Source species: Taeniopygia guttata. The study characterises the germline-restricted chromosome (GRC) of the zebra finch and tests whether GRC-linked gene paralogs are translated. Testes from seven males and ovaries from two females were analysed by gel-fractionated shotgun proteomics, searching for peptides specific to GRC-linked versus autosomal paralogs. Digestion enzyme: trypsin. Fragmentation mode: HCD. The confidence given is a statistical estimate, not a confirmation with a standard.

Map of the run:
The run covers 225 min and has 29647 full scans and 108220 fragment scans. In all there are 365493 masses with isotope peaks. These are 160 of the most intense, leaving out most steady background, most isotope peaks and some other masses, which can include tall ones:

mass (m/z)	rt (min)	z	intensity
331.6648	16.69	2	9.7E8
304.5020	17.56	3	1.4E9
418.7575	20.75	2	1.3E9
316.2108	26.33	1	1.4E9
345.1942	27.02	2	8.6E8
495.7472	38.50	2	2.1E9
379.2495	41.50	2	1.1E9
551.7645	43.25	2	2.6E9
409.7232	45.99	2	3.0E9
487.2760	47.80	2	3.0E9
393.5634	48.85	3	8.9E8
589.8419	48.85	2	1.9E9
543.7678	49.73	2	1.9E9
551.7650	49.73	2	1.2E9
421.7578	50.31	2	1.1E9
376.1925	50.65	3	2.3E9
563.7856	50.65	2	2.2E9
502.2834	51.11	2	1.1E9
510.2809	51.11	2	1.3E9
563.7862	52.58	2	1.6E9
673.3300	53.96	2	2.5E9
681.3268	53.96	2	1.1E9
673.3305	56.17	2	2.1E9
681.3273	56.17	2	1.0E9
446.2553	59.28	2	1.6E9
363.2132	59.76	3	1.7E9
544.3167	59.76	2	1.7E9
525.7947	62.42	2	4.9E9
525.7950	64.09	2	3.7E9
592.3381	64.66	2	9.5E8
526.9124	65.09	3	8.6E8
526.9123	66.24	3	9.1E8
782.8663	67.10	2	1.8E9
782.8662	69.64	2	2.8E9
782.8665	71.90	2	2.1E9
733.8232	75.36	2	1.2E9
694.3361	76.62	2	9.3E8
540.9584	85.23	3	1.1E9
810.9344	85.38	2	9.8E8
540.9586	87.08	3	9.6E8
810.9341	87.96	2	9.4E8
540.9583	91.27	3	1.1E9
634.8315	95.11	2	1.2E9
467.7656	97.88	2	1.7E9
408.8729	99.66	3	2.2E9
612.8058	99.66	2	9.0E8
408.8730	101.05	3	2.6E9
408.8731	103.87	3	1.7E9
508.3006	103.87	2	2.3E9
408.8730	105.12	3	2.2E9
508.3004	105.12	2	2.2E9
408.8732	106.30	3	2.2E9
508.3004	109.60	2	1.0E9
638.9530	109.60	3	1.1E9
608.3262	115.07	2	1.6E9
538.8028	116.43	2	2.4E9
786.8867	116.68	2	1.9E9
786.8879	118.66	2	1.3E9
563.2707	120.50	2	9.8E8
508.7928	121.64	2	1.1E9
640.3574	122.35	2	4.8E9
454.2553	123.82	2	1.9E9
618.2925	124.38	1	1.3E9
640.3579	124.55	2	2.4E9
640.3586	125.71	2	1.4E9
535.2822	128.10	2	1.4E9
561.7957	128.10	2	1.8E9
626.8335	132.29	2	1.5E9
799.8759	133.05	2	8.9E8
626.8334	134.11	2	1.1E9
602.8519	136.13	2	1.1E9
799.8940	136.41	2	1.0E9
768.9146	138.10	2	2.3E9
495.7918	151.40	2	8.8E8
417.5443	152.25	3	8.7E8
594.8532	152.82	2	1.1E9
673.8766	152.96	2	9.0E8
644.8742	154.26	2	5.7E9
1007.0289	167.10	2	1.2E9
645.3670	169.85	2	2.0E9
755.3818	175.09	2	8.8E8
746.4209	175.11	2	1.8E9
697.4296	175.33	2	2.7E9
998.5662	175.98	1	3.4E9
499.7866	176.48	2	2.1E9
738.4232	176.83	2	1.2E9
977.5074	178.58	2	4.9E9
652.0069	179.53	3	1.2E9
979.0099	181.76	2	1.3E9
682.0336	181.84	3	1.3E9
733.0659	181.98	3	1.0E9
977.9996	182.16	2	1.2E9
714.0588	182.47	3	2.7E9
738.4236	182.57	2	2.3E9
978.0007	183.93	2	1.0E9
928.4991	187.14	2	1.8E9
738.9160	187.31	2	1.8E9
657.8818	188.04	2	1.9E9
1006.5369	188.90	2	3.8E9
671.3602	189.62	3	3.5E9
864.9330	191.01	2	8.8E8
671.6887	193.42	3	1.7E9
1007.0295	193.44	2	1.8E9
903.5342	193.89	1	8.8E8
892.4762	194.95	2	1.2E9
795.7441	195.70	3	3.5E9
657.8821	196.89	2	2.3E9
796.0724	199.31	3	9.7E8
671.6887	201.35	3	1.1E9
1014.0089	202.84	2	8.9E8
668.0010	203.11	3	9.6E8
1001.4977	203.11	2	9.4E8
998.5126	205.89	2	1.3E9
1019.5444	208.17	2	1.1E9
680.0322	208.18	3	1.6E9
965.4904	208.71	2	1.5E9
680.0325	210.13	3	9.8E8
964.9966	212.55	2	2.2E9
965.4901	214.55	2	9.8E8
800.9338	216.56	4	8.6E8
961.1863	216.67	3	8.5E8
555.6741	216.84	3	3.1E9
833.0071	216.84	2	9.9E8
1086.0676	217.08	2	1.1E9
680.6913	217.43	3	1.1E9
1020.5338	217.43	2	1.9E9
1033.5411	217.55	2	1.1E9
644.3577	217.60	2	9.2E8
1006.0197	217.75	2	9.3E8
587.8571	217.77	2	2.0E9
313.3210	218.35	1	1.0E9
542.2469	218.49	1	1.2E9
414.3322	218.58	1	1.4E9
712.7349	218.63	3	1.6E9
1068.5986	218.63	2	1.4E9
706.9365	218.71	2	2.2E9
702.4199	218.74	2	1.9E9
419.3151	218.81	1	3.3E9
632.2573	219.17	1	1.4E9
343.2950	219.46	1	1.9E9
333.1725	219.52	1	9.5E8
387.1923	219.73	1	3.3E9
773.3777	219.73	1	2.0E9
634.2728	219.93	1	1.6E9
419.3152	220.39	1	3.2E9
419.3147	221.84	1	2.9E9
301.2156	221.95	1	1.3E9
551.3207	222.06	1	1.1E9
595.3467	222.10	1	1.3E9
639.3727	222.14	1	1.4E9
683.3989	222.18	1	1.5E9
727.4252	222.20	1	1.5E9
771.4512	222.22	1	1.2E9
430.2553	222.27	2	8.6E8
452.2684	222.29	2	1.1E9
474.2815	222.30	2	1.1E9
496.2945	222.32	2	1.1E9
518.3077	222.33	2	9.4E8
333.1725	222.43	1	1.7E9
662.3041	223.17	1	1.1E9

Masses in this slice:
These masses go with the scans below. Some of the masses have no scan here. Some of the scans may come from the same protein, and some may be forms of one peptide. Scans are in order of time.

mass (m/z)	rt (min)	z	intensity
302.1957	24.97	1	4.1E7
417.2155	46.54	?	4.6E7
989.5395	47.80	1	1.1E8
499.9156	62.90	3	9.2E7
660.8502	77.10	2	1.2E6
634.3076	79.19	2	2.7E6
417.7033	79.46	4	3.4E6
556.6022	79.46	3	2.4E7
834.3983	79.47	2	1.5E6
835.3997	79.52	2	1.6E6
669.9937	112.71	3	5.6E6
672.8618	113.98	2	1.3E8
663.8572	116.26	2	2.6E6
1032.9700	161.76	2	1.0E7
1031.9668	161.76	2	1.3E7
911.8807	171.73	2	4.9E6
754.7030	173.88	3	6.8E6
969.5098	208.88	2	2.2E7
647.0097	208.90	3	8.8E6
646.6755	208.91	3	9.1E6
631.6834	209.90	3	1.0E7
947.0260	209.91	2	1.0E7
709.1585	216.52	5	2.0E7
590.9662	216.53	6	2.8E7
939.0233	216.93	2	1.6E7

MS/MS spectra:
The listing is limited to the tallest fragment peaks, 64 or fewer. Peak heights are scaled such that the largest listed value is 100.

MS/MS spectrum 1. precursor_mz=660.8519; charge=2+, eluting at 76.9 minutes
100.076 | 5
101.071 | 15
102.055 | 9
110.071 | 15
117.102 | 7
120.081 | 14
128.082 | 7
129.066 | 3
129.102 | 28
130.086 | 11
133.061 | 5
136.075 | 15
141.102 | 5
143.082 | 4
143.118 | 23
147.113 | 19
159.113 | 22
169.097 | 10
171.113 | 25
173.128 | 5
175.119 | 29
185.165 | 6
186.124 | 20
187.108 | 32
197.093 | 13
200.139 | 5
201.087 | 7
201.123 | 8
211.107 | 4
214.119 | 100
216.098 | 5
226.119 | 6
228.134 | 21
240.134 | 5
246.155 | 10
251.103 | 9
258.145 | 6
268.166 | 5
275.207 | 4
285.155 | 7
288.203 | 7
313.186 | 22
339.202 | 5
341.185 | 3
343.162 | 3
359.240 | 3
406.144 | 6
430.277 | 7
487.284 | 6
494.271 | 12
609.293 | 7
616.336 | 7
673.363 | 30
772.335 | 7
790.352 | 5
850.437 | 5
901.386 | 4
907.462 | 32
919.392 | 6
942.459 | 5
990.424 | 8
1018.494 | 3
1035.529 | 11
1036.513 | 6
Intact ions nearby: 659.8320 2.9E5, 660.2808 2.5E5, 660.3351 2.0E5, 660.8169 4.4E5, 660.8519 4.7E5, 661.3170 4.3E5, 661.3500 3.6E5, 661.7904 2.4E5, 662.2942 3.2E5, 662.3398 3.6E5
Top candidate: SVVQGGALDGVYR
Conf.: near certain
Matched peaks:
- 175.119: y1
- 494.271: y4
- 609.293: y5
- 850.437: y8
- 907.462: y9
- 1035.529: y10
- 187.108: b2
- 1018.494: y10-NH3
- 169.097: b2-H2O
- 268.166: b3-H2O
- 159.113: a2
- 285.155: internal VQG
- 101.071: imm. Q
- 136.075: imm. Y

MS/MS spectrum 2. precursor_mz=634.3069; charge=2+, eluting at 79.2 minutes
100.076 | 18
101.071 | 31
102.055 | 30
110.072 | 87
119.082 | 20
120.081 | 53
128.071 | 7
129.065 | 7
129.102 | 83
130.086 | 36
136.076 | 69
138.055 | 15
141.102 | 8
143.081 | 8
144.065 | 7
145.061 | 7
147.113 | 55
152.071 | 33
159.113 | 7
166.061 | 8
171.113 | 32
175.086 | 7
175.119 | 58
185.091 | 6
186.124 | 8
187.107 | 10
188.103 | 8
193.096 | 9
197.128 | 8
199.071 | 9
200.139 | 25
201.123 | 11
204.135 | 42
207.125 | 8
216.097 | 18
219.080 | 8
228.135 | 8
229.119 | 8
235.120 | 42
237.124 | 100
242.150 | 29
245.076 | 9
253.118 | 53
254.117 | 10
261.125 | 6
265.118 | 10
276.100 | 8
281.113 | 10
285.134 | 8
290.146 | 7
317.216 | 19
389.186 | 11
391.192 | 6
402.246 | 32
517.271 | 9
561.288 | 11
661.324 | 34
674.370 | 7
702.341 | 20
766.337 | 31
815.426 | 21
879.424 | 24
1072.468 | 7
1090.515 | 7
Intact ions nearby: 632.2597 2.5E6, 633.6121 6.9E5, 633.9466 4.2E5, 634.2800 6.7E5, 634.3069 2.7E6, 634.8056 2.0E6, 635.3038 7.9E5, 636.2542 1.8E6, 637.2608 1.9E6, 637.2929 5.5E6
Top candidate: LGAM[+15.9949]LDM[+15.9949]LTDR
Conf.: very likely
Matched peaks:
- 175.119: y1
- 290.146: y2
- 391.192: y3
- 766.337: y6
- 879.424: y7
- 171.113: b2
- 242.150: b3
- 389.186: b4
- 702.341: y6-CH4SO
- 815.426: y7-CH4SO
- 1090.515: y10-CH4SO

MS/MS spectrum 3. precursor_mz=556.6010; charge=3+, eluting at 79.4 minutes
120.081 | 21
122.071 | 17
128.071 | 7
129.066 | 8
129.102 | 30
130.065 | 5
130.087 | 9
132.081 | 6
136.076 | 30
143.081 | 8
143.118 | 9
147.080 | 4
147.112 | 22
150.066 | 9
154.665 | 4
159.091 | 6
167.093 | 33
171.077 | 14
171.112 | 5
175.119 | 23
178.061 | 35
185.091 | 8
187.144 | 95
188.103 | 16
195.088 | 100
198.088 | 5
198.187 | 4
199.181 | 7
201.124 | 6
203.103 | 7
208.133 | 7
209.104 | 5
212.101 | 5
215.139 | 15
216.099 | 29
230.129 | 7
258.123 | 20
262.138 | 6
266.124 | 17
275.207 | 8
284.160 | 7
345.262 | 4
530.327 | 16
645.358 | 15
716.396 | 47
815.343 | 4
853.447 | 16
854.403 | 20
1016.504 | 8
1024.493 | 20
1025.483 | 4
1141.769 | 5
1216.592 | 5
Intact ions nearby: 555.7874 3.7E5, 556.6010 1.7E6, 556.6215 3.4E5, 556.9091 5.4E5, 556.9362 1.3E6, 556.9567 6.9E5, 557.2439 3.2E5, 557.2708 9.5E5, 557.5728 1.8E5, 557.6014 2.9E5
Top candidate: GHAWAEYHADLLER
Conf.: near certain
Matched peaks:
- 175.119: y1
- 530.327: y4
- 645.358: y5
- 716.396: y6
- 853.447: y7
- 1016.504: y8
- 1216.592: y10
- 195.088: b2
- 266.124: b3
- 815.343: b7
- 167.093: a2
- 136.076: imm. Y
- 159.091: imm. W

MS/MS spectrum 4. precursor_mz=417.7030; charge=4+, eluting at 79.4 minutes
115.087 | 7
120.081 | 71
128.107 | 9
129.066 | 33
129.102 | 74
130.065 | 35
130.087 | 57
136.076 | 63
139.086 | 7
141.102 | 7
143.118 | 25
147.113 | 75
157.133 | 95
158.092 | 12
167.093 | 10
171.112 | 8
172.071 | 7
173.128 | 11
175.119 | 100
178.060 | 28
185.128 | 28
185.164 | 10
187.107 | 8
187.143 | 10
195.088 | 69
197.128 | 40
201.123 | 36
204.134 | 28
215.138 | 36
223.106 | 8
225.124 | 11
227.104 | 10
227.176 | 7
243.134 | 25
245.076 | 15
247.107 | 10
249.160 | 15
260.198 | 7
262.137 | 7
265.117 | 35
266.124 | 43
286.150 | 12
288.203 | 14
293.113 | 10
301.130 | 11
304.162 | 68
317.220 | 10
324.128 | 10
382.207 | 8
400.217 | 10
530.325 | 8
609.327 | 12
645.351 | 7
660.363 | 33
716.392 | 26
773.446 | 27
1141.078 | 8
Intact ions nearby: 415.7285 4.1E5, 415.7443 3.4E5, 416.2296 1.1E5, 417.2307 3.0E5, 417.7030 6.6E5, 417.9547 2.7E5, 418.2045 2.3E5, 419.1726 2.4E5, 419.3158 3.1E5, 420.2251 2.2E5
Same neutral mass as scan 3, in a different charge state and at about the same time. Shared peaks include that scan's b2, b3, y1, y4, y5 and y6.
Top candidate: GHAWAEYHADLLER
Conf.: near certain
Matched peaks:
- 175.119: y1
- 304.162: y2
- 530.325: y4
- 645.351: y5
- 716.392: y6
- 195.088: b2
- 266.124: b3
- 158.092: y1-NH3
- 286.150: y2-H2O
- 400.217: y3-NH3
- 167.093: a2
- 324.128: internal HAD
- 136.076: imm. Y

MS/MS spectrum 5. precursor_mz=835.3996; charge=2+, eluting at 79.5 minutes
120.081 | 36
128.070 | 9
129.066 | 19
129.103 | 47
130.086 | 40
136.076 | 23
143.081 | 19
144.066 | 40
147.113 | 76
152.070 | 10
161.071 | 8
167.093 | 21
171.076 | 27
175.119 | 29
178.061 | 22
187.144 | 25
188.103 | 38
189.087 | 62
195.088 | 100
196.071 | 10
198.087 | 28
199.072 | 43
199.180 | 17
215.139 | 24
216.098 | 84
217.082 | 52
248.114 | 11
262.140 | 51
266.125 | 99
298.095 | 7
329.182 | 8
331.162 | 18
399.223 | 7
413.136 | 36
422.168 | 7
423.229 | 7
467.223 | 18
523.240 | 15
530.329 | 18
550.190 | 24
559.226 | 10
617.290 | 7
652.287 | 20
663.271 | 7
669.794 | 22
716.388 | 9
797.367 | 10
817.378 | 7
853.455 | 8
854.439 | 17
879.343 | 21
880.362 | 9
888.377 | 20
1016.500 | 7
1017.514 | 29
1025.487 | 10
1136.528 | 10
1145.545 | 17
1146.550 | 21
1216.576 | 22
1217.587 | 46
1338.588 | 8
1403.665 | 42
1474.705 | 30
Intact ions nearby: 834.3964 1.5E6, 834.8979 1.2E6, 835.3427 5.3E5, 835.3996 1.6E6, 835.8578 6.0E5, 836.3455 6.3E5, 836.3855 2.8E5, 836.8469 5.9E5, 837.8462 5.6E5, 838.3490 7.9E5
Top candidate: GHAWAEYHADLLER selected as M+2
Conf.: near certain
Matched peaks:
- 175.119: y1
- 530.329: y4
- 716.388: y6
- 853.455: y7
- 1016.500: y8
- 1145.545: y9
- 1216.576: y10
- 195.088: b2
- 266.125: b3
- 523.240: b5
- 652.287: b6
- 797.367: y13-NH3^2
- 248.114: b3-H2O
- 167.093: a2
- 136.076: imm. Y
- 1146.550: y9 isotope
- 1217.587: y10 isotope

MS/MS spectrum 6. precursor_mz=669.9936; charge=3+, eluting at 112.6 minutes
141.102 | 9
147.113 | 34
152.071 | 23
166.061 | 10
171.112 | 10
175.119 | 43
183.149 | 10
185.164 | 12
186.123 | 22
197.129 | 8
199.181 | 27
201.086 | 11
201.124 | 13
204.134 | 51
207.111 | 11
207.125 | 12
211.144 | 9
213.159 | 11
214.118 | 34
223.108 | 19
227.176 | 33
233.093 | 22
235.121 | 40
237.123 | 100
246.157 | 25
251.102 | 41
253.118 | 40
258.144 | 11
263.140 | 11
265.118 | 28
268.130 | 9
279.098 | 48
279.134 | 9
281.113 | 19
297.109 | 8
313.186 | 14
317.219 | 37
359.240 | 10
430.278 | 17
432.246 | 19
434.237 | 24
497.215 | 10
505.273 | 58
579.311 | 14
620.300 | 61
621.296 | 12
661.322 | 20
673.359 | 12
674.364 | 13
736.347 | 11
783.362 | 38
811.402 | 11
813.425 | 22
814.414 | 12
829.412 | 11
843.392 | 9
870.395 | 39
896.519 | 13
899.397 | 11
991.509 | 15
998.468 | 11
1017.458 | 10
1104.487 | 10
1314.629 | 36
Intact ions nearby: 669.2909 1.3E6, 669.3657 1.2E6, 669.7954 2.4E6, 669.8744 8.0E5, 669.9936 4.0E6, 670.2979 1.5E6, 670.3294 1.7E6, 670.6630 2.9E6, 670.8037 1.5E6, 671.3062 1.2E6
Top candidate: YDSSLKPLSFSYDASTAR
Conf.: near certain
Matched peaks:
- 175.119: y1
- 246.157: y2
- 434.237: y4
- 505.273: y5
- 620.300: y6
- 783.362: y7
- 870.395: y8
- 1017.458: y9
- 1104.487: y10
- 1314.629: y12
- 279.098: b2
- 991.509: b9
- 251.102: a2

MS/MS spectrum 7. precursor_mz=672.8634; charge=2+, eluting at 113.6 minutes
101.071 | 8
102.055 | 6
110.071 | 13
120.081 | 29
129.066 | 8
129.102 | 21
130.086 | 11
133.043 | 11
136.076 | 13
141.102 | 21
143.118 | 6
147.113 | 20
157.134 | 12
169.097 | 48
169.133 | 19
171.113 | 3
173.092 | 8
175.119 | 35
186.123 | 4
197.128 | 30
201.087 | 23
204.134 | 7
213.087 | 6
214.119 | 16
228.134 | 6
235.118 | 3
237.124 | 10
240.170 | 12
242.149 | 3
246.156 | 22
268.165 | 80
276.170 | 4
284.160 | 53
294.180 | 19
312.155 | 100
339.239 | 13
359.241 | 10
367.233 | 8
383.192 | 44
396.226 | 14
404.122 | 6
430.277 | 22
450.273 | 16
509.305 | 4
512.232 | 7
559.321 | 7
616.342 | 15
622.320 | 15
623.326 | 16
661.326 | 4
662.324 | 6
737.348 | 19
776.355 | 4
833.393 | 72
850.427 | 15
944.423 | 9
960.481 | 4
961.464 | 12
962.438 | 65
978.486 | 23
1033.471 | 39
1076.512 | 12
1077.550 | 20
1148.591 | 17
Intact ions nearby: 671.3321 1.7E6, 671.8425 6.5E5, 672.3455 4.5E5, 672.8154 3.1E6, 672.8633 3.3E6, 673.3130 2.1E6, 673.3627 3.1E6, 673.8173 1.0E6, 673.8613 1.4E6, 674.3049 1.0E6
Top candidate: VPAVQIDGDGVFK
Conf.: near certain
Matched peaks:
- 147.113: y1
- 294.180: y2
- 450.273: y4
- 622.320: y6
- 737.348: y7
- 850.427: y8
- 978.486: y9
- 1077.550: y10
- 1148.591: y11
- 623.326: y12^2
- 197.128: b2
- 268.165: b3
- 367.233: b4
- 129.102: y1-H2O
- 130.086: y1-NH3
- 276.170: y2-H2O
- 960.481: y9-H2O
- 961.464: y9-NH3
- 169.133: a2
- 240.170: a3
- 339.239: a4
- 396.226: internal PAVQ
- 509.305: internal PAVQI
- 101.071: imm. Q
- 120.081: imm. F

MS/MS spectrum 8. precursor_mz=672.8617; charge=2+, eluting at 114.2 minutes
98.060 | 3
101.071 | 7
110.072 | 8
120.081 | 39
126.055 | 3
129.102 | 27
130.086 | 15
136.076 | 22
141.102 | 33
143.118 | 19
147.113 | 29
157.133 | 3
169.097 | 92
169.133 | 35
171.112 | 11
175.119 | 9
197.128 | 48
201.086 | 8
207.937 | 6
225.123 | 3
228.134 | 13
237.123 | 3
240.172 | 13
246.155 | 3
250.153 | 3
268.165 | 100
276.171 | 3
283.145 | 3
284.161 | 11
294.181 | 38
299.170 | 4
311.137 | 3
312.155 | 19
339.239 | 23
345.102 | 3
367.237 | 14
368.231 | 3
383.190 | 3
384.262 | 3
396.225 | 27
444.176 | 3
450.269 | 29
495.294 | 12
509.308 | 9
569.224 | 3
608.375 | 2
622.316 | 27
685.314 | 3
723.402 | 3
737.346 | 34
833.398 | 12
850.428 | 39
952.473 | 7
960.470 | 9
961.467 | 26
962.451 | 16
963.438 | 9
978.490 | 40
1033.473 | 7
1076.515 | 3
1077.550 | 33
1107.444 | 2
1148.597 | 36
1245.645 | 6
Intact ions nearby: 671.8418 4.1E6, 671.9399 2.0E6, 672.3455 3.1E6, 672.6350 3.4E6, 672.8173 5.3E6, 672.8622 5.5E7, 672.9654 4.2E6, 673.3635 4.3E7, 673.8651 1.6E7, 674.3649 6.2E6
The same precursor as scan 7. Recurring here: that scan's y2, y4, y6, y7, y8, y9, y10 and y11.
Top candidate: VPAVQIDGDGVFK
Conf.: near certain
Matched peaks:
- 147.113: y1
- 294.181: y2
- 450.269: y4
- 622.316: y6
- 737.346: y7
- 850.428: y8
- 978.490: y9
- 1077.550: y10
- 1148.597: y11
- 1245.645: y12
- 197.128: b2
- 268.165: b3
- 367.237: b4
- 495.294: b5
- 608.375: b6
- 723.402: b7
- 952.473: b10
- 129.102: y1-H2O
- 130.086: y1-NH3
- 276.171: y2-H2O
- 833.398: y8-NH3
- 960.470: y9-H2O
- 961.467: y9-NH3
- 250.153: b3-H2O
- 169.133: a2
- 240.172: a3
- 339.239: a4
- 141.102: internal PA-CO
- 143.118: internal AV-CO
- 169.097: internal PA
- 171.112: internal AV
- 228.134: internal VQ
- 299.170: internal AVQ
- 345.102: internal DGDG
- 396.225: internal PAVQ
- 509.308: internal PAVQI
- 101.071: imm. Q
- 120.081: imm. F

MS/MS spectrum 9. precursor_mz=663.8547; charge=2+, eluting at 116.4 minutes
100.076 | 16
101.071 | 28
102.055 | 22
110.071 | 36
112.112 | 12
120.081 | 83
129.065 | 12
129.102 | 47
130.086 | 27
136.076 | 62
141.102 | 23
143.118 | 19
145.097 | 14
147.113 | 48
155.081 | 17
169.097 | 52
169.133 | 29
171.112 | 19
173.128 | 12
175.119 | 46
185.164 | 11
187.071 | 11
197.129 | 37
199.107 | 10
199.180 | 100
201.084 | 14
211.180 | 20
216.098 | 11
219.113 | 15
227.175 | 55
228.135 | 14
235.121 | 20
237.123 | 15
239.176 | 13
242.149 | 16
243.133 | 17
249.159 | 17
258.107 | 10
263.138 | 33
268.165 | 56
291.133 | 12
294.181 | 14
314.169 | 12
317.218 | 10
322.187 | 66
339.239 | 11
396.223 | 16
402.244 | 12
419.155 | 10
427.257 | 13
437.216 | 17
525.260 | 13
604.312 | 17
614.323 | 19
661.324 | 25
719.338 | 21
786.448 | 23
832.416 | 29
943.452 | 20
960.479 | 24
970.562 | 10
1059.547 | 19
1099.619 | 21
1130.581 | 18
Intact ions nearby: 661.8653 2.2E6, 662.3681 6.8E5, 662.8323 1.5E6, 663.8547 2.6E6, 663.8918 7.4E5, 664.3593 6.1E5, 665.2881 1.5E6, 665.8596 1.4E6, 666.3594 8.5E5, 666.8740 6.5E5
Compared with scan 8, this peptide measures about 18.01 Da lighter. The peaks in common include that scan's b2, b3, y1 and y2. Shifted by that mass: scan 8's y6 to 604.312, y7 to 719.338, y8 to 832.416, y9 to 960.479, y10 to 1059.547.
Top candidate: VPAVQIDGD[-18.0106]GVFK
Conf.: likely
Matched peaks:
- 147.113: y1
- 294.181: y2
- 604.312: y6
- 719.338: y7
- 832.416: y8
- 960.479: y9
- 1059.547: y10
- 1130.581: y11
- 614.323: y12^2
- 197.129: b2
- 268.165: b3
- 129.102: y1-H2O
- 130.086: y1-NH3
- 943.452: y9-NH3
- 169.133: a2
- 396.223: internal PAVQ
- 101.071: imm. Q
- 120.081: imm. F

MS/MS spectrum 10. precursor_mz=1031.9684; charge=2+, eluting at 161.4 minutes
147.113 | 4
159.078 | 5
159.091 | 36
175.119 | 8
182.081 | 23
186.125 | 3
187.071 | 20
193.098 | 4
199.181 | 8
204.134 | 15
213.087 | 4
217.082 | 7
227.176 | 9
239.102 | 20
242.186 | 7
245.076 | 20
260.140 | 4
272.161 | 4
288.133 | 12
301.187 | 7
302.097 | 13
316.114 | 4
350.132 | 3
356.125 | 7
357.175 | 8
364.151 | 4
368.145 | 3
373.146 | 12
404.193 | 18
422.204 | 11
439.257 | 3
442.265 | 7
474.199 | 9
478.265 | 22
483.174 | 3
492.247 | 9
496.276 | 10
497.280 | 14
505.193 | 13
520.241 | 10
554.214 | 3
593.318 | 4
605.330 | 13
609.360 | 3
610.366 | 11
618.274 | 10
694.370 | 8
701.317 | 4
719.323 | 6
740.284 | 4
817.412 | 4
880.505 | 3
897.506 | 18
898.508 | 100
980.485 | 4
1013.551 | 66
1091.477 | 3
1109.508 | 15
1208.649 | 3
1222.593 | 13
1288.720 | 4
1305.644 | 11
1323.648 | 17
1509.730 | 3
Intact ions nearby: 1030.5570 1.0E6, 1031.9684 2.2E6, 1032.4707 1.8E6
Top candidate: LKAEYPDYEITWADEGY
Conf.: near certain
Matched peaks:
- 182.081: y1
- 239.102: y2
- 368.145: y3
- 483.174: y4
- 554.214: y5
- 740.284: y6
- 242.186: b2
- 442.265: b4
- 605.330: b5
- 817.412: b7
- 980.485: b8
- 1109.508: b9
- 1222.593: b10
- 1323.648: b11
- 1509.730: b12
- 350.132: y3-H2O
- 1305.644: b11-H2O
- 302.097: internal DEG
- 316.114: internal ADE
- 364.151: internal AEY
- 474.199: internal TWAD
- 492.247: internal KAEY
- 505.193: internal EYPD
- 618.274: internal PDYEI
- 719.323: internal PDYEIT
- 159.091: imm. W

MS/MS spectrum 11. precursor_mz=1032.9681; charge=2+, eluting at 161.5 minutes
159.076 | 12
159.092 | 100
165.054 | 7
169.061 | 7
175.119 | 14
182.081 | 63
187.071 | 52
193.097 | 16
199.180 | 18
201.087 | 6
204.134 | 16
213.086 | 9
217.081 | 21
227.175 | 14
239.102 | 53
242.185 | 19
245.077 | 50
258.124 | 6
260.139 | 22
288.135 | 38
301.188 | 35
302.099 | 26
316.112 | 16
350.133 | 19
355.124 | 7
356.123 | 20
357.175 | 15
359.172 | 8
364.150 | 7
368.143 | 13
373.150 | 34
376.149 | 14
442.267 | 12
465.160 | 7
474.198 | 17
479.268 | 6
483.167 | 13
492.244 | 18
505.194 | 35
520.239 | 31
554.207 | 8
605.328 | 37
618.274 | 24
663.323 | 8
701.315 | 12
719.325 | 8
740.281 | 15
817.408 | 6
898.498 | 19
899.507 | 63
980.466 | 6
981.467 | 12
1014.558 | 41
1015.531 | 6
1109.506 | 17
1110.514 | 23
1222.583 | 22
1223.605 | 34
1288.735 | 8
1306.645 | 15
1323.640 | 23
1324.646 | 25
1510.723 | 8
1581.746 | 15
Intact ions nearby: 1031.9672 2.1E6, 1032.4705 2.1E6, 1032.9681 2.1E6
Top candidate: LKAEYPDYEITWADEGY selected as M+2
Conf.: near certain
Matched peaks:
- 182.081: y1
- 239.102: y2
- 368.143: y3
- 483.167: y4
- 554.207: y5
- 740.281: y6
- 242.185: b2
- 442.267: b4
- 605.328: b5
- 817.408: b7
- 980.466: b8
- 1109.506: b9
- 1222.583: b10
- 1323.640: b11
- 350.133: y3-H2O
- 465.160: y4-H2O
- 302.099: internal DEG
- 316.112: internal ADE
- 359.172: internal TWA
- 364.150: internal AEY
- 373.150: internal WAD
- 376.149: internal YPD
- 474.198: internal TWAD
- 492.244: internal KAEY
- 505.194: internal EYPD
- 618.274: internal PDYEI
- 719.325: internal PDYEIT
- 159.092: imm. W
- 981.467: b8 isotope
- 1110.514: b9 isotope
- 1324.646: b11 isotope

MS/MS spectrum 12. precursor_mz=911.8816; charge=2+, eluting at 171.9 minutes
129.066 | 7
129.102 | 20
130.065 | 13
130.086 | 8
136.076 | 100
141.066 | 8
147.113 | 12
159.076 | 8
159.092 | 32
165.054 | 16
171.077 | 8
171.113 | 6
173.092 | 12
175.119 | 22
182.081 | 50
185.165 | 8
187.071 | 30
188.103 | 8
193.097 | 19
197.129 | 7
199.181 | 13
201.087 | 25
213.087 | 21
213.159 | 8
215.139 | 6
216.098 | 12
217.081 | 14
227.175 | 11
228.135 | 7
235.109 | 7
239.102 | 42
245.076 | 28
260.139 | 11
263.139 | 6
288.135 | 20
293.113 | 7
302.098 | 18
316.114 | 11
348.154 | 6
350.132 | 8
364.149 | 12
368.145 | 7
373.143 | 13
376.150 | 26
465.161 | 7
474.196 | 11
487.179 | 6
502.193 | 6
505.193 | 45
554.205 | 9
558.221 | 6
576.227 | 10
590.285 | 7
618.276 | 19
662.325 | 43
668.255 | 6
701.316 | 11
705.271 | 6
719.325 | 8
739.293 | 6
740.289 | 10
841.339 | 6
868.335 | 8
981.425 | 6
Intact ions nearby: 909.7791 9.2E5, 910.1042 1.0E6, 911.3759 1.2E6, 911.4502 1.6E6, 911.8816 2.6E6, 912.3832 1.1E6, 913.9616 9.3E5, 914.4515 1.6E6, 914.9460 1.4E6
Top candidate: AEYPDYEITWADEGY selected as M+1
Conf.: near certain
Matched peaks:
- 182.081: y1
- 239.102: y2
- 368.145: y3
- 554.205: y5
- 740.289: y6
- 841.339: y7
- 201.087: b2
- 364.149: b3
- 576.227: b5
- 739.293: b6
- 868.335: b7
- 981.425: b8
- 350.132: y3-H2O
- 465.161: y4-H2O
- 558.221: b5-H2O
- 173.092: a2
- 302.098: internal DEG
- 316.114: internal ADE
- 376.150: internal YPD
- 474.196: internal TWAD
- 502.193: internal WADE
- 505.193: internal EYPD
- 618.276: internal PDYEI
- 719.325: internal PDYEIT
- 136.076: imm. Y
- 159.092: imm. W

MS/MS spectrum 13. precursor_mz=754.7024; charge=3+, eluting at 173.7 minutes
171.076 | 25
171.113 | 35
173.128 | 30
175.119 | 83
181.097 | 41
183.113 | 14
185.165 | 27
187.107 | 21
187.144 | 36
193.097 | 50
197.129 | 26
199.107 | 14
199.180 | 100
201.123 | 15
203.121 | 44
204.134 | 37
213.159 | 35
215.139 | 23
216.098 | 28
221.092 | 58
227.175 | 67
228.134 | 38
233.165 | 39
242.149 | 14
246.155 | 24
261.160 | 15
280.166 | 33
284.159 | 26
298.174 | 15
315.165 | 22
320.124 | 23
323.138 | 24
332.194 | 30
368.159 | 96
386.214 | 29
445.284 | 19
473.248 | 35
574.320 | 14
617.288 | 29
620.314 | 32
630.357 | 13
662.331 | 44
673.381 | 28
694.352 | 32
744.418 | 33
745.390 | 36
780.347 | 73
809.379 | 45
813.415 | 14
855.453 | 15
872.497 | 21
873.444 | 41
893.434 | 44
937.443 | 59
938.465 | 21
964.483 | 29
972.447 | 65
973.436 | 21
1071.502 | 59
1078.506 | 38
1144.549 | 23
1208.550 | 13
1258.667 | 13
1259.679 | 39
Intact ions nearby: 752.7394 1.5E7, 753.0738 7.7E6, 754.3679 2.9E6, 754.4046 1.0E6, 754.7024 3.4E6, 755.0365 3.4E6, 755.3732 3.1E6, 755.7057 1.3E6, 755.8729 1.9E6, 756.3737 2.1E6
Top candidate: HLYTLDGGDVINALC[+57.0215]FSPNR
Conf.: near certain
Matched peaks:
- 175.119: y1
- 386.214: y3
- 473.248: y4
- 620.314: y5
- 780.347: y6
- 893.434: y7
- 964.483: y8
- 1078.506: y9
- 972.447: b9
- 1071.502: b10
- 694.352: y12-H2O^2
- 809.379: y15-NH3^2

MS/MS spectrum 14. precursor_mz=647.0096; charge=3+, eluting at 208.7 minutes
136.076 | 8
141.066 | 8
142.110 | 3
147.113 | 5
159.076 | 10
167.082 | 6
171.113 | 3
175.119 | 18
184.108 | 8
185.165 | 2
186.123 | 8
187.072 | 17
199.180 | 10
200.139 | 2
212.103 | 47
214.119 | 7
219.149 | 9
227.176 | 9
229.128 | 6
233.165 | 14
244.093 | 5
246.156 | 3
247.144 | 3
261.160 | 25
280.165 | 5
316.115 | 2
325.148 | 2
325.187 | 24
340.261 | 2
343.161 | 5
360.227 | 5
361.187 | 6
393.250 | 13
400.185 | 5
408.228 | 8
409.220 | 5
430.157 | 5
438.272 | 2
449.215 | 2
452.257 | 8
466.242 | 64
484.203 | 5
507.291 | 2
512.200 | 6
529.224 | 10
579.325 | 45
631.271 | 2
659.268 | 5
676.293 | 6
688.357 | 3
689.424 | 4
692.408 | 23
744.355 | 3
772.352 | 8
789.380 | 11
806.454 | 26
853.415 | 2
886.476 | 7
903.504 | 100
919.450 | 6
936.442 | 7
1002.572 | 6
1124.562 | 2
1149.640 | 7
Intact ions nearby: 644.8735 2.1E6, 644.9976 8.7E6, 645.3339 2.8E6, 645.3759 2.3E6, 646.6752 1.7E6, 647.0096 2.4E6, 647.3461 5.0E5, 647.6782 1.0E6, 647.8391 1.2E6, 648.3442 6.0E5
Top candidate: GEENVFLFVPNLIGYAR selected as M+1
Conf.: near certain
Matched peaks:
- 175.119: y1
- 246.156: y2
- 409.220: y3
- 466.242: y4
- 579.325: y5
- 692.408: y6
- 806.454: y7
- 903.504: y8
- 452.257: y8^2
- 1002.572: y9
- 1149.640: y10
- 187.072: b2
- 316.115: b3
- 430.157: b4
- 529.224: b5
- 676.293: b6
- 789.380: b7
- 936.442: b8
- 229.128: y2-NH3
- 449.215: y4-NH3
- 886.476: y8-NH3
- 512.200: b5-NH3
- 659.268: b6-NH3
- 772.352: b7-NH3
- 159.076: a2
- 171.113: internal IG
- 184.108: internal PN-CO
- 186.123: internal NV-CO
- 199.180: internal LI-CO
- 212.103: internal PN
- 214.119: internal NV
- 219.149: internal VF-CO
- 227.176: internal LI
- 233.165: internal FL-CO
- 244.093: internal EN
- 247.144: internal VF
- 261.160: internal FL
- 325.187: internal PNL
- 343.161: internal ENV
- 360.227: internal VFL
- 361.187: internal NVF
- 408.228: internal FLF
- 438.272: internal PNLI
- 136.076: imm. Y

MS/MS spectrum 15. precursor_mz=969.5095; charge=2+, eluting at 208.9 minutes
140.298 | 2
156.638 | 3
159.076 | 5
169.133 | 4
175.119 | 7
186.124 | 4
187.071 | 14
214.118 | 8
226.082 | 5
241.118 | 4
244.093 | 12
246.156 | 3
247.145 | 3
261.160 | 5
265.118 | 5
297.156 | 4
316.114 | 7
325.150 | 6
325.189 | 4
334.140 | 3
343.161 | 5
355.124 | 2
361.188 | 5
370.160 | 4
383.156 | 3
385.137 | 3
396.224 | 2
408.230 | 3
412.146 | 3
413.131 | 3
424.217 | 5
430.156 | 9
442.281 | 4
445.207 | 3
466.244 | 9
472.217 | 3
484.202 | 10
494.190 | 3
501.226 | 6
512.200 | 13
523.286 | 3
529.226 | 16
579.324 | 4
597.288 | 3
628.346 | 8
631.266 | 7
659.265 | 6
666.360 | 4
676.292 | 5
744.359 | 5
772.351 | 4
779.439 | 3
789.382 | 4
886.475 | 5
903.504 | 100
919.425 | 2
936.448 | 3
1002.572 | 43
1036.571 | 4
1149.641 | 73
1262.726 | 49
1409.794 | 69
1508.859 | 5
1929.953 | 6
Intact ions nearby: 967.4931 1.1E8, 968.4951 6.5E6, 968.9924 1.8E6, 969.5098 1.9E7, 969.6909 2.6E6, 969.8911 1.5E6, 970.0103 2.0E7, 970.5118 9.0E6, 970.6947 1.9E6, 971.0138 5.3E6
Top candidate: GEENVFLFVPNLIGYAR
Conf.: near certain
Matched peaks:
- 175.119: y1
- 246.156: y2
- 466.244: y4
- 579.324: y5
- 903.504: y8
- 1002.572: y9
- 1149.641: y10
- 1262.726: y11
- 1409.794: y12
- 1508.859: y13
- 187.071: b2
- 316.114: b3
- 430.156: b4
- 529.226: b5
- 676.292: b6
- 789.382: b7
- 936.448: b8
- 886.475: y8-NH3
- 412.146: b4-H2O
- 413.131: b4-NH3
- 512.200: b5-NH3
- 659.265: b6-NH3
- 772.351: b7-NH3
- 919.425: b8-NH3
- 159.076: a2
- 501.226: a5
- 186.124: internal NV-CO
- 214.118: internal NV
- 226.082: internal EN-H2O
- 244.093: internal EN
- 247.145: internal VF
- 261.160: internal FL
- 325.150: internal ENV-H2O
- 325.189: internal PNL
- 343.161: internal ENV
- 361.188: internal NVF
- 408.230: internal FLF

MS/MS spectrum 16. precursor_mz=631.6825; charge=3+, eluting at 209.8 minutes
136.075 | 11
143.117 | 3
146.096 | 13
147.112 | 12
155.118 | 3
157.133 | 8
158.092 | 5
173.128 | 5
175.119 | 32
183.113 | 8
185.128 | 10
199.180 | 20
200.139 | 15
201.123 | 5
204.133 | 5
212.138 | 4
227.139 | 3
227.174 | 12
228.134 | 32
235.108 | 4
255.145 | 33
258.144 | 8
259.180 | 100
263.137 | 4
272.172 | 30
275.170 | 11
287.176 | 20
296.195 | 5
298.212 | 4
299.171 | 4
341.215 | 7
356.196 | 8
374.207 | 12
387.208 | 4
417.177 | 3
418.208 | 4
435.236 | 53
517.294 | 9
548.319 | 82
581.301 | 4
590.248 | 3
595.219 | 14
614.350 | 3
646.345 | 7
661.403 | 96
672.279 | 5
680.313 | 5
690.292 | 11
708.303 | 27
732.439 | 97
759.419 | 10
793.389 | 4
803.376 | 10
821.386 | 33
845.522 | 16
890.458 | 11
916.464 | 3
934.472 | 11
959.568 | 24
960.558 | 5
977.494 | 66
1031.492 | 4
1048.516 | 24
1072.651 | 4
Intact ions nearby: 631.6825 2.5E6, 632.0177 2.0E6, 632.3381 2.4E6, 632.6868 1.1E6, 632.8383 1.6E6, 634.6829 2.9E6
Top candidate: LSSM[+15.9949]C[+57.0215]LLLNLALLYPR
Conf.: near certain
Matched peaks:
- 175.119: y1
- 272.172: y2
- 435.236: y3
- 548.319: y4
- 661.403: y5
- 732.439: y6
- 845.522: y7
- 959.568: y8
- 1072.651: y9
- 201.123: b2
- 595.219: b5
- 708.303: b6
- 821.386: b7
- 934.472: b8
- 1048.516: b9
- 158.092: y1-NH3
- 255.145: y2-NH3
- 418.208: y3-NH3
- 183.113: b2-H2O
- 417.177: b4-H2O
- 690.292: b6-H2O
- 803.376: b7-H2O
- 916.464: b8-H2O
- 1031.492: b9-NH3
- 173.128: a2
- 680.313: a6
- 793.389: a7
- 157.133: internal LA-CO
- 185.128: internal LA
- 199.180: internal LL-CO
- 200.139: internal LN-CO
- 227.174: internal LL
- 228.134: internal LN
- 298.212: internal LAL
- 299.171: internal NLA
- 341.215: internal LLN
- 374.207: internal LYP
- 387.208: internal C[+57.0215]LL
- 136.075: imm. Y

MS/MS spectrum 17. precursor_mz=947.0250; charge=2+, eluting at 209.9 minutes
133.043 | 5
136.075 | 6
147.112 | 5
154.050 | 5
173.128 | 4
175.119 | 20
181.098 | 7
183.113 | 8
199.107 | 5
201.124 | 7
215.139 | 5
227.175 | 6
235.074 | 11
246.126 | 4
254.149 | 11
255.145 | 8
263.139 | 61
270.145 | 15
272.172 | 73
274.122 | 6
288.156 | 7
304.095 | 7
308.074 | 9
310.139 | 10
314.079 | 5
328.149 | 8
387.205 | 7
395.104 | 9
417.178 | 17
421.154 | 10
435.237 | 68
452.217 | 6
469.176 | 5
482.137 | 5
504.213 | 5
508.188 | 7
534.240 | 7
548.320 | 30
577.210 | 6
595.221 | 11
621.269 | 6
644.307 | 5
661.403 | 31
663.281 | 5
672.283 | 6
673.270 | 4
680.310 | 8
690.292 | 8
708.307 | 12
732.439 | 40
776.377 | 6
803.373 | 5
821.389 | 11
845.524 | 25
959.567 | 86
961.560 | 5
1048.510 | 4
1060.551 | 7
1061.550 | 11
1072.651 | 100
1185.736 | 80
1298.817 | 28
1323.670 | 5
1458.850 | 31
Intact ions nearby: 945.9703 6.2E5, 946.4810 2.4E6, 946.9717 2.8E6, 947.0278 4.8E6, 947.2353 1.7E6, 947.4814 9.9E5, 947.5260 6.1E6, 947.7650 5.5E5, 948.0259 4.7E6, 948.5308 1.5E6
The same neutral mass as scan 16, at another charge and at about the same time. The peaks in common include scan 16's y2, y3, y4, y5, y6, y7, y8 and y9.
Top candidate: LSSM[+15.9949]C[+57.0215]LLLNLALLYPR
Conf.: near certain
Matched peaks:
- 175.119: y1
- 272.172: y2
- 435.237: y3
- 548.320: y4
- 661.403: y5
- 732.439: y6
- 845.524: y7
- 959.567: y8
- 1072.651: y9
- 1185.736: y10
- 1298.817: y11
- 1458.850: y12
- 201.124: b2
- 288.156: b3
- 595.221: b5
- 708.307: b6
- 821.389: b7
- 1048.510: b9
- 255.145: y2-NH3
- 183.113: b2-H2O
- 270.145: b3-H2O
- 417.178: b4-H2O
- 577.210: b5-H2O
- 644.307: b6-CH4SO
- 690.292: b6-H2O
- 803.373: b7-H2O
- 173.128: a2
- 680.310: a6
- 227.175: internal LL
- 235.074: internal SM[+15.9949]
- 246.126: internal C[+57.0215]L-CO
- 274.122: internal C[+57.0215]L
- 308.074: internal M[+15.9949]C[+57.0215]
- 387.205: internal C[+57.0215]LL
- 395.104: internal SM[+15.9949]C[+57.0215]
- 421.154: internal M[+15.9949]C[+57.0215]L
- 482.137: internal SSM[+15.9949]C[+57.0215]
- 508.188: internal SM[+15.9949]C[+57.0215]L
- 534.240: internal M[+15.9949]C[+57.0215]LL
- 133.043: imm. C(cam)
- 136.075: imm. Y

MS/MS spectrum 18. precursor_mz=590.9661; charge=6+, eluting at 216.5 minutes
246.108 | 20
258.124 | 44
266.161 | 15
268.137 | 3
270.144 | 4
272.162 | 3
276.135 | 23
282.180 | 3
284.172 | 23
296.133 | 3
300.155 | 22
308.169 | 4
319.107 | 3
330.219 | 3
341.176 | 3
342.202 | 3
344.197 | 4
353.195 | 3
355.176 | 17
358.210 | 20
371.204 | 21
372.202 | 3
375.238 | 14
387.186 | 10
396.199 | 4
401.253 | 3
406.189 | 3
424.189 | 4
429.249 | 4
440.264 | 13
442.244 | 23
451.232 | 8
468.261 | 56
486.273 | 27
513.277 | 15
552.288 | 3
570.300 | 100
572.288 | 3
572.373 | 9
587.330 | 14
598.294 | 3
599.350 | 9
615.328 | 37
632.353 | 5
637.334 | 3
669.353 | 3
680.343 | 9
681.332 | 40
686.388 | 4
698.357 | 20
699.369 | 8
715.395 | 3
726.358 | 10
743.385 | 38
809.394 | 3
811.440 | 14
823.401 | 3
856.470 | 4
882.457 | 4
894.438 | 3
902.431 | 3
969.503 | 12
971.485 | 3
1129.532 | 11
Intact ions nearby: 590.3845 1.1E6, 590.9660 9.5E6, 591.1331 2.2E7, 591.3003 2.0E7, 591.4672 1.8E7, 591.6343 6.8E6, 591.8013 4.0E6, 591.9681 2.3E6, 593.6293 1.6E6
Top candidate: WAPLFQLSSALDLASHWLHTHC[+57.0215]SALQGAASHK
Conf.: near certain
Matched peaks:
- 284.172: y2
- 371.204: y3
- 442.244: y4
- 513.277: y5
- 570.300: y6
- 698.357: y7
- 811.440: y8
- 969.503: y10
- 1129.532: y11
- 809.394: y15^2
- 902.431: y16^2
- 258.124: b2
- 355.176: b3
- 468.261: b4
- 615.328: b5
- 743.385: b6
- 856.470: b7
- 266.161: y2-H2O
- 353.195: y3-H2O
- 552.288: y6-H2O
- 680.343: y7-H2O
- 681.332: y7-NH3
- 726.358: b6-NH3
- 440.264: a4
- 587.330: a5
- 715.395: a6
- 246.108: internal SSA
- 272.162: internal SAL
- 276.135: internal FQ
- 282.180: internal APL
- 296.133: internal ASH
- 300.155: internal ALD
- 319.107: internal C[+57.0215]SA
- 342.202: internal LDL
- 358.210: internal PLF
- 387.186: internal SALD
- 429.249: internal APLF
- 486.273: internal PLFQ
- 599.350: internal PLFQL
- 686.388: internal PLFQLS

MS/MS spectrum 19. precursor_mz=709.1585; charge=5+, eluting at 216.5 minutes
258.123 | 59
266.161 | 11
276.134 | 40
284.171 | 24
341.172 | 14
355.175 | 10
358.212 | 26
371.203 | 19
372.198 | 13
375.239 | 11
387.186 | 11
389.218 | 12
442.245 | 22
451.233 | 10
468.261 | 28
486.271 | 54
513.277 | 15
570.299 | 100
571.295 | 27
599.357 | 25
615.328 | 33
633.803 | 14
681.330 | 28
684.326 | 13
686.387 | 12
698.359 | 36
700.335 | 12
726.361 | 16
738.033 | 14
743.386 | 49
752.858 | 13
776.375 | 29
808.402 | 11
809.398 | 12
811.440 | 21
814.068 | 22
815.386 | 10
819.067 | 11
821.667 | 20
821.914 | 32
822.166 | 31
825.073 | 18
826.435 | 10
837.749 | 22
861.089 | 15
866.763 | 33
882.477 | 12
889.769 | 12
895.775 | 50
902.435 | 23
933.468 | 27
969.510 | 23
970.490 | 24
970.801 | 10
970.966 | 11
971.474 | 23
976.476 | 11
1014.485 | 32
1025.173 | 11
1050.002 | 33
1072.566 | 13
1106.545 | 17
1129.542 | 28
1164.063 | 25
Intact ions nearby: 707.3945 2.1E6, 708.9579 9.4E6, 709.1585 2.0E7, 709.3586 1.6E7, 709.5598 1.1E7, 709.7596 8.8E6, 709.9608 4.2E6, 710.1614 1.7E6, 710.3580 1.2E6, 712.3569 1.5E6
Top candidate: WAPLFQLSSALDLASHWLHTHC[+57.0215]SALQGAASHK selected as M+1
Conf.: near certain
Matched peaks:
- 284.171: y2
- 371.203: y3
- 442.245: y4
- 513.277: y5
- 570.299: y6
- 698.359: y7
- 811.440: y8
- 882.477: y9
- 969.510: y10
- 1129.542: y11
- 633.803: y12^2
- 684.326: y13^2
- 752.858: y14^2
- 809.398: y15^2
- 902.435: y16^2
- 970.966: y17^2
- 1014.485: y18^2
- 1050.002: y19^2
- 700.335: y19^3
- 1106.545: y20^2
- 738.033: y20^3
- 1164.063: y21^2
- 776.375: y21^3
- 814.068: y22^3
- 837.749: y23^3
- 866.763: y24^3
- 895.775: y25^3
- 933.468: y26^3
- 1025.173: y28^3
- 258.123: b2
- 355.175: b3
- 468.261: b4
- 615.328: b5
- 743.386: b6
- 266.161: y2-H2O
- 681.330: y7-NH3
- 341.172: y7-NH3^2
- 726.361: b6-NH3
- 276.134: internal FQ
- 358.212: internal PLF
- 387.186: internal SALD
- 389.218: internal LFQ
- 486.271: internal PLFQ
- 599.357: internal PLFQL
- 686.387: internal PLFQLS
- 971.474: y17^2 isotope

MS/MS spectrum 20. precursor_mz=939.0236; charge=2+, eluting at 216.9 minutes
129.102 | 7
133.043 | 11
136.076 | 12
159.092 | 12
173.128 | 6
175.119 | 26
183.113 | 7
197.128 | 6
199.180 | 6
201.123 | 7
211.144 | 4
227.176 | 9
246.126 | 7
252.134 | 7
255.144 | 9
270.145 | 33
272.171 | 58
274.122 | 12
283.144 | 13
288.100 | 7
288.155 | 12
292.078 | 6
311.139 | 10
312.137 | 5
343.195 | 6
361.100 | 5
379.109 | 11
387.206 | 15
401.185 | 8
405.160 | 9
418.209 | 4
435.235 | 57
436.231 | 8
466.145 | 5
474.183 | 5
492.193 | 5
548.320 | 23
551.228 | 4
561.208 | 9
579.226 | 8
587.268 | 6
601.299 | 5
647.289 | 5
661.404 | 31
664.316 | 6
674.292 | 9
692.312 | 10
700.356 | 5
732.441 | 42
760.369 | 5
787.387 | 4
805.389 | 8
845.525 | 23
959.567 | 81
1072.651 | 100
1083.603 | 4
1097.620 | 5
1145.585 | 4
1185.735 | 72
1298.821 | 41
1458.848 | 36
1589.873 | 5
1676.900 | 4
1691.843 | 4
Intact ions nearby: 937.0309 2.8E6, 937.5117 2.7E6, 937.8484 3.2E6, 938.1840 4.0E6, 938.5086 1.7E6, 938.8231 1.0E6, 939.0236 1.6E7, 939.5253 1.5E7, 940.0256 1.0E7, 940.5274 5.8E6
Compared with scan 16, the neutral mass is about 15.99 Da lighter. The peaks in common include scan 16's y2, y3, y4, y5, y6, y7, y8 and y9. Shifted by that mass: scan 16's b5 to 579.226, b6 to 692.312, b7 to 805.389.
Top candidate: LSSMC[+57.0215]LLLNLALLYPR
Conf.: near certain
Matched peaks:
- 175.119: y1
- 272.171: y2
- 435.235: y3
- 548.320: y4
- 661.404: y5
- 732.441: y6
- 845.525: y7
- 959.567: y8
- 1072.651: y9
- 1185.735: y10
- 1298.821: y11
- 1458.848: y12
- 201.123: b2
- 288.155: b3
- 579.226: b5
- 692.312: b6
- 805.389: b7
- 255.144: y2-NH3
- 418.209: y3-NH3
- 183.113: b2-H2O
- 270.145: b3-H2O
- 401.185: b4-H2O
- 787.387: b7-H2O
- 173.128: a2
- 551.228: a5
- 664.316: a6
- 199.180: internal LL-CO
- 227.176: internal LL
- 246.126: internal C[+57.0215]L-CO
- 274.122: internal C[+57.0215]L
- 292.078: internal MC[+57.0215]
- 361.100: internal SMC[+57.0215]-H2O
- 379.109: internal SMC[+57.0215]
- 387.206: internal C[+57.0215]LL
- 405.160: internal MC[+57.0215]L
- 466.145: internal SSMC[+57.0215]
- 492.193: internal SMC[+57.0215]L
- 133.043: imm. C(cam)
- 136.076: imm. Y

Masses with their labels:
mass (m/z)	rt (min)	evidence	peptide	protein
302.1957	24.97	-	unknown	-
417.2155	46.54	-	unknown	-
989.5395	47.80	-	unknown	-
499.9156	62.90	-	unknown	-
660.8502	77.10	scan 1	SVVQGGALDGVYR	Carbonic anhydrase (H0ZNB9)
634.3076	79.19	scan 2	LGAM[+15.9949]LDM[+15.9949]LTDR	CDP-diacylglycerol--inositol 3-phosphatidyltransferase (A0A674HQV7)
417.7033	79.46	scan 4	GHAWAEYHADLLER	PHPT1
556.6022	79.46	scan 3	GHAWAEYHADLLER	PHPT1
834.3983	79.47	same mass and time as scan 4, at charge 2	GHAWAEYHADLLER	PHPT1
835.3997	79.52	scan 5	GHAWAEYHADLLER selected as M+2	PHPT1
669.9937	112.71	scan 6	YDSSLKPLSFSYDASTAR	Carbonic anhydrase (H0ZNB9)
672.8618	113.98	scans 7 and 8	VPAVQIDGDGVFK	PHPT1
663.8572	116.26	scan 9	VPAVQIDGD[-18.0106]GVFK (uncertain)	PHPT1, if the peptide is right
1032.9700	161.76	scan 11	LKAEYPDYEITWADEGY selected as M+2	PHPT1
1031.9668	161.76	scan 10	LKAEYPDYEITWADEGY	PHPT1
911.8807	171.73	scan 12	AEYPDYEITWADEGY selected as M+1	PHPT1
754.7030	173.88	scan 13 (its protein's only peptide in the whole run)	HLYTLDGGDVINALC[+57.0215]FSPNR	RACK1 (rests on one peptide)
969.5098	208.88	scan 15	GEENVFLFVPNLIGYAR	CDP-diacylglycerol--inositol 3-phosphatidyltransferase (A0A674HQV7)
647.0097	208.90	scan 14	GEENVFLFVPNLIGYAR selected as M+1	CDP-diacylglycerol--inositol 3-phosphatidyltransferase (A0A674HQV7)
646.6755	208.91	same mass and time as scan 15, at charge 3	GEENVFLFVPNLIGYAR	CDP-diacylglycerol--inositol 3-phosphatidyltransferase (A0A674HQV7)
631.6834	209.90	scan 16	LSSM[+15.9949]C[+57.0215]LLLNLALLYPR	CDP-diacylglycerol--inositol 3-phosphatidyltransferase (A0A674HQV7)
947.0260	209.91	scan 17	LSSM[+15.9949]C[+57.0215]LLLNLALLYPR	CDP-diacylglycerol--inositol 3-phosphatidyltransferase (A0A674HQV7)
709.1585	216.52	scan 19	WAPLFQLSSALDLASHWLHTHC[+57.0215]SALQGAASHK selected as M+1	CDP-diacylglycerol--inositol 3-phosphatidyltransferase (A0A674HQV7)
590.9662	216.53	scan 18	WAPLFQLSSALDLASHWLHTHC[+57.0215]SALQGAASHK	CDP-diacylglycerol--inositol 3-phosphatidyltransferase (A0A674HQV7)
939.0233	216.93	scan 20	LSSMC[+57.0215]LLLNLALLYPR	CDP-diacylglycerol--inositol 3-phosphatidyltransferase (A0A674HQV7)

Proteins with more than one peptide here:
- Scans 1 and 6: 2 peptides of Carbonic anhydrase (LOC100224950, H0ZNB9). These scans cover residues 40-57 and 77-89 of its 263 residues.
- Scans 2, 14, 15, 16, 17, 18, 19 and 20: 4 peptides of CDP-diacylglycerol--inositol 3-phosphatidyltransferase (A0A674HQV7). These scans cover residues 2-18 and 63-121 of its 275 residues.
- Scans 3, 4, 5, 7, 8, 10, 11 and 12: 4 peptides of 14 kDa phosphohistidine phosphatase (PHPT1, B5FXN1). These scans cover residues 9-21, 40-53 and 103-119 of its 119 residues. Scan 9 may belong here too.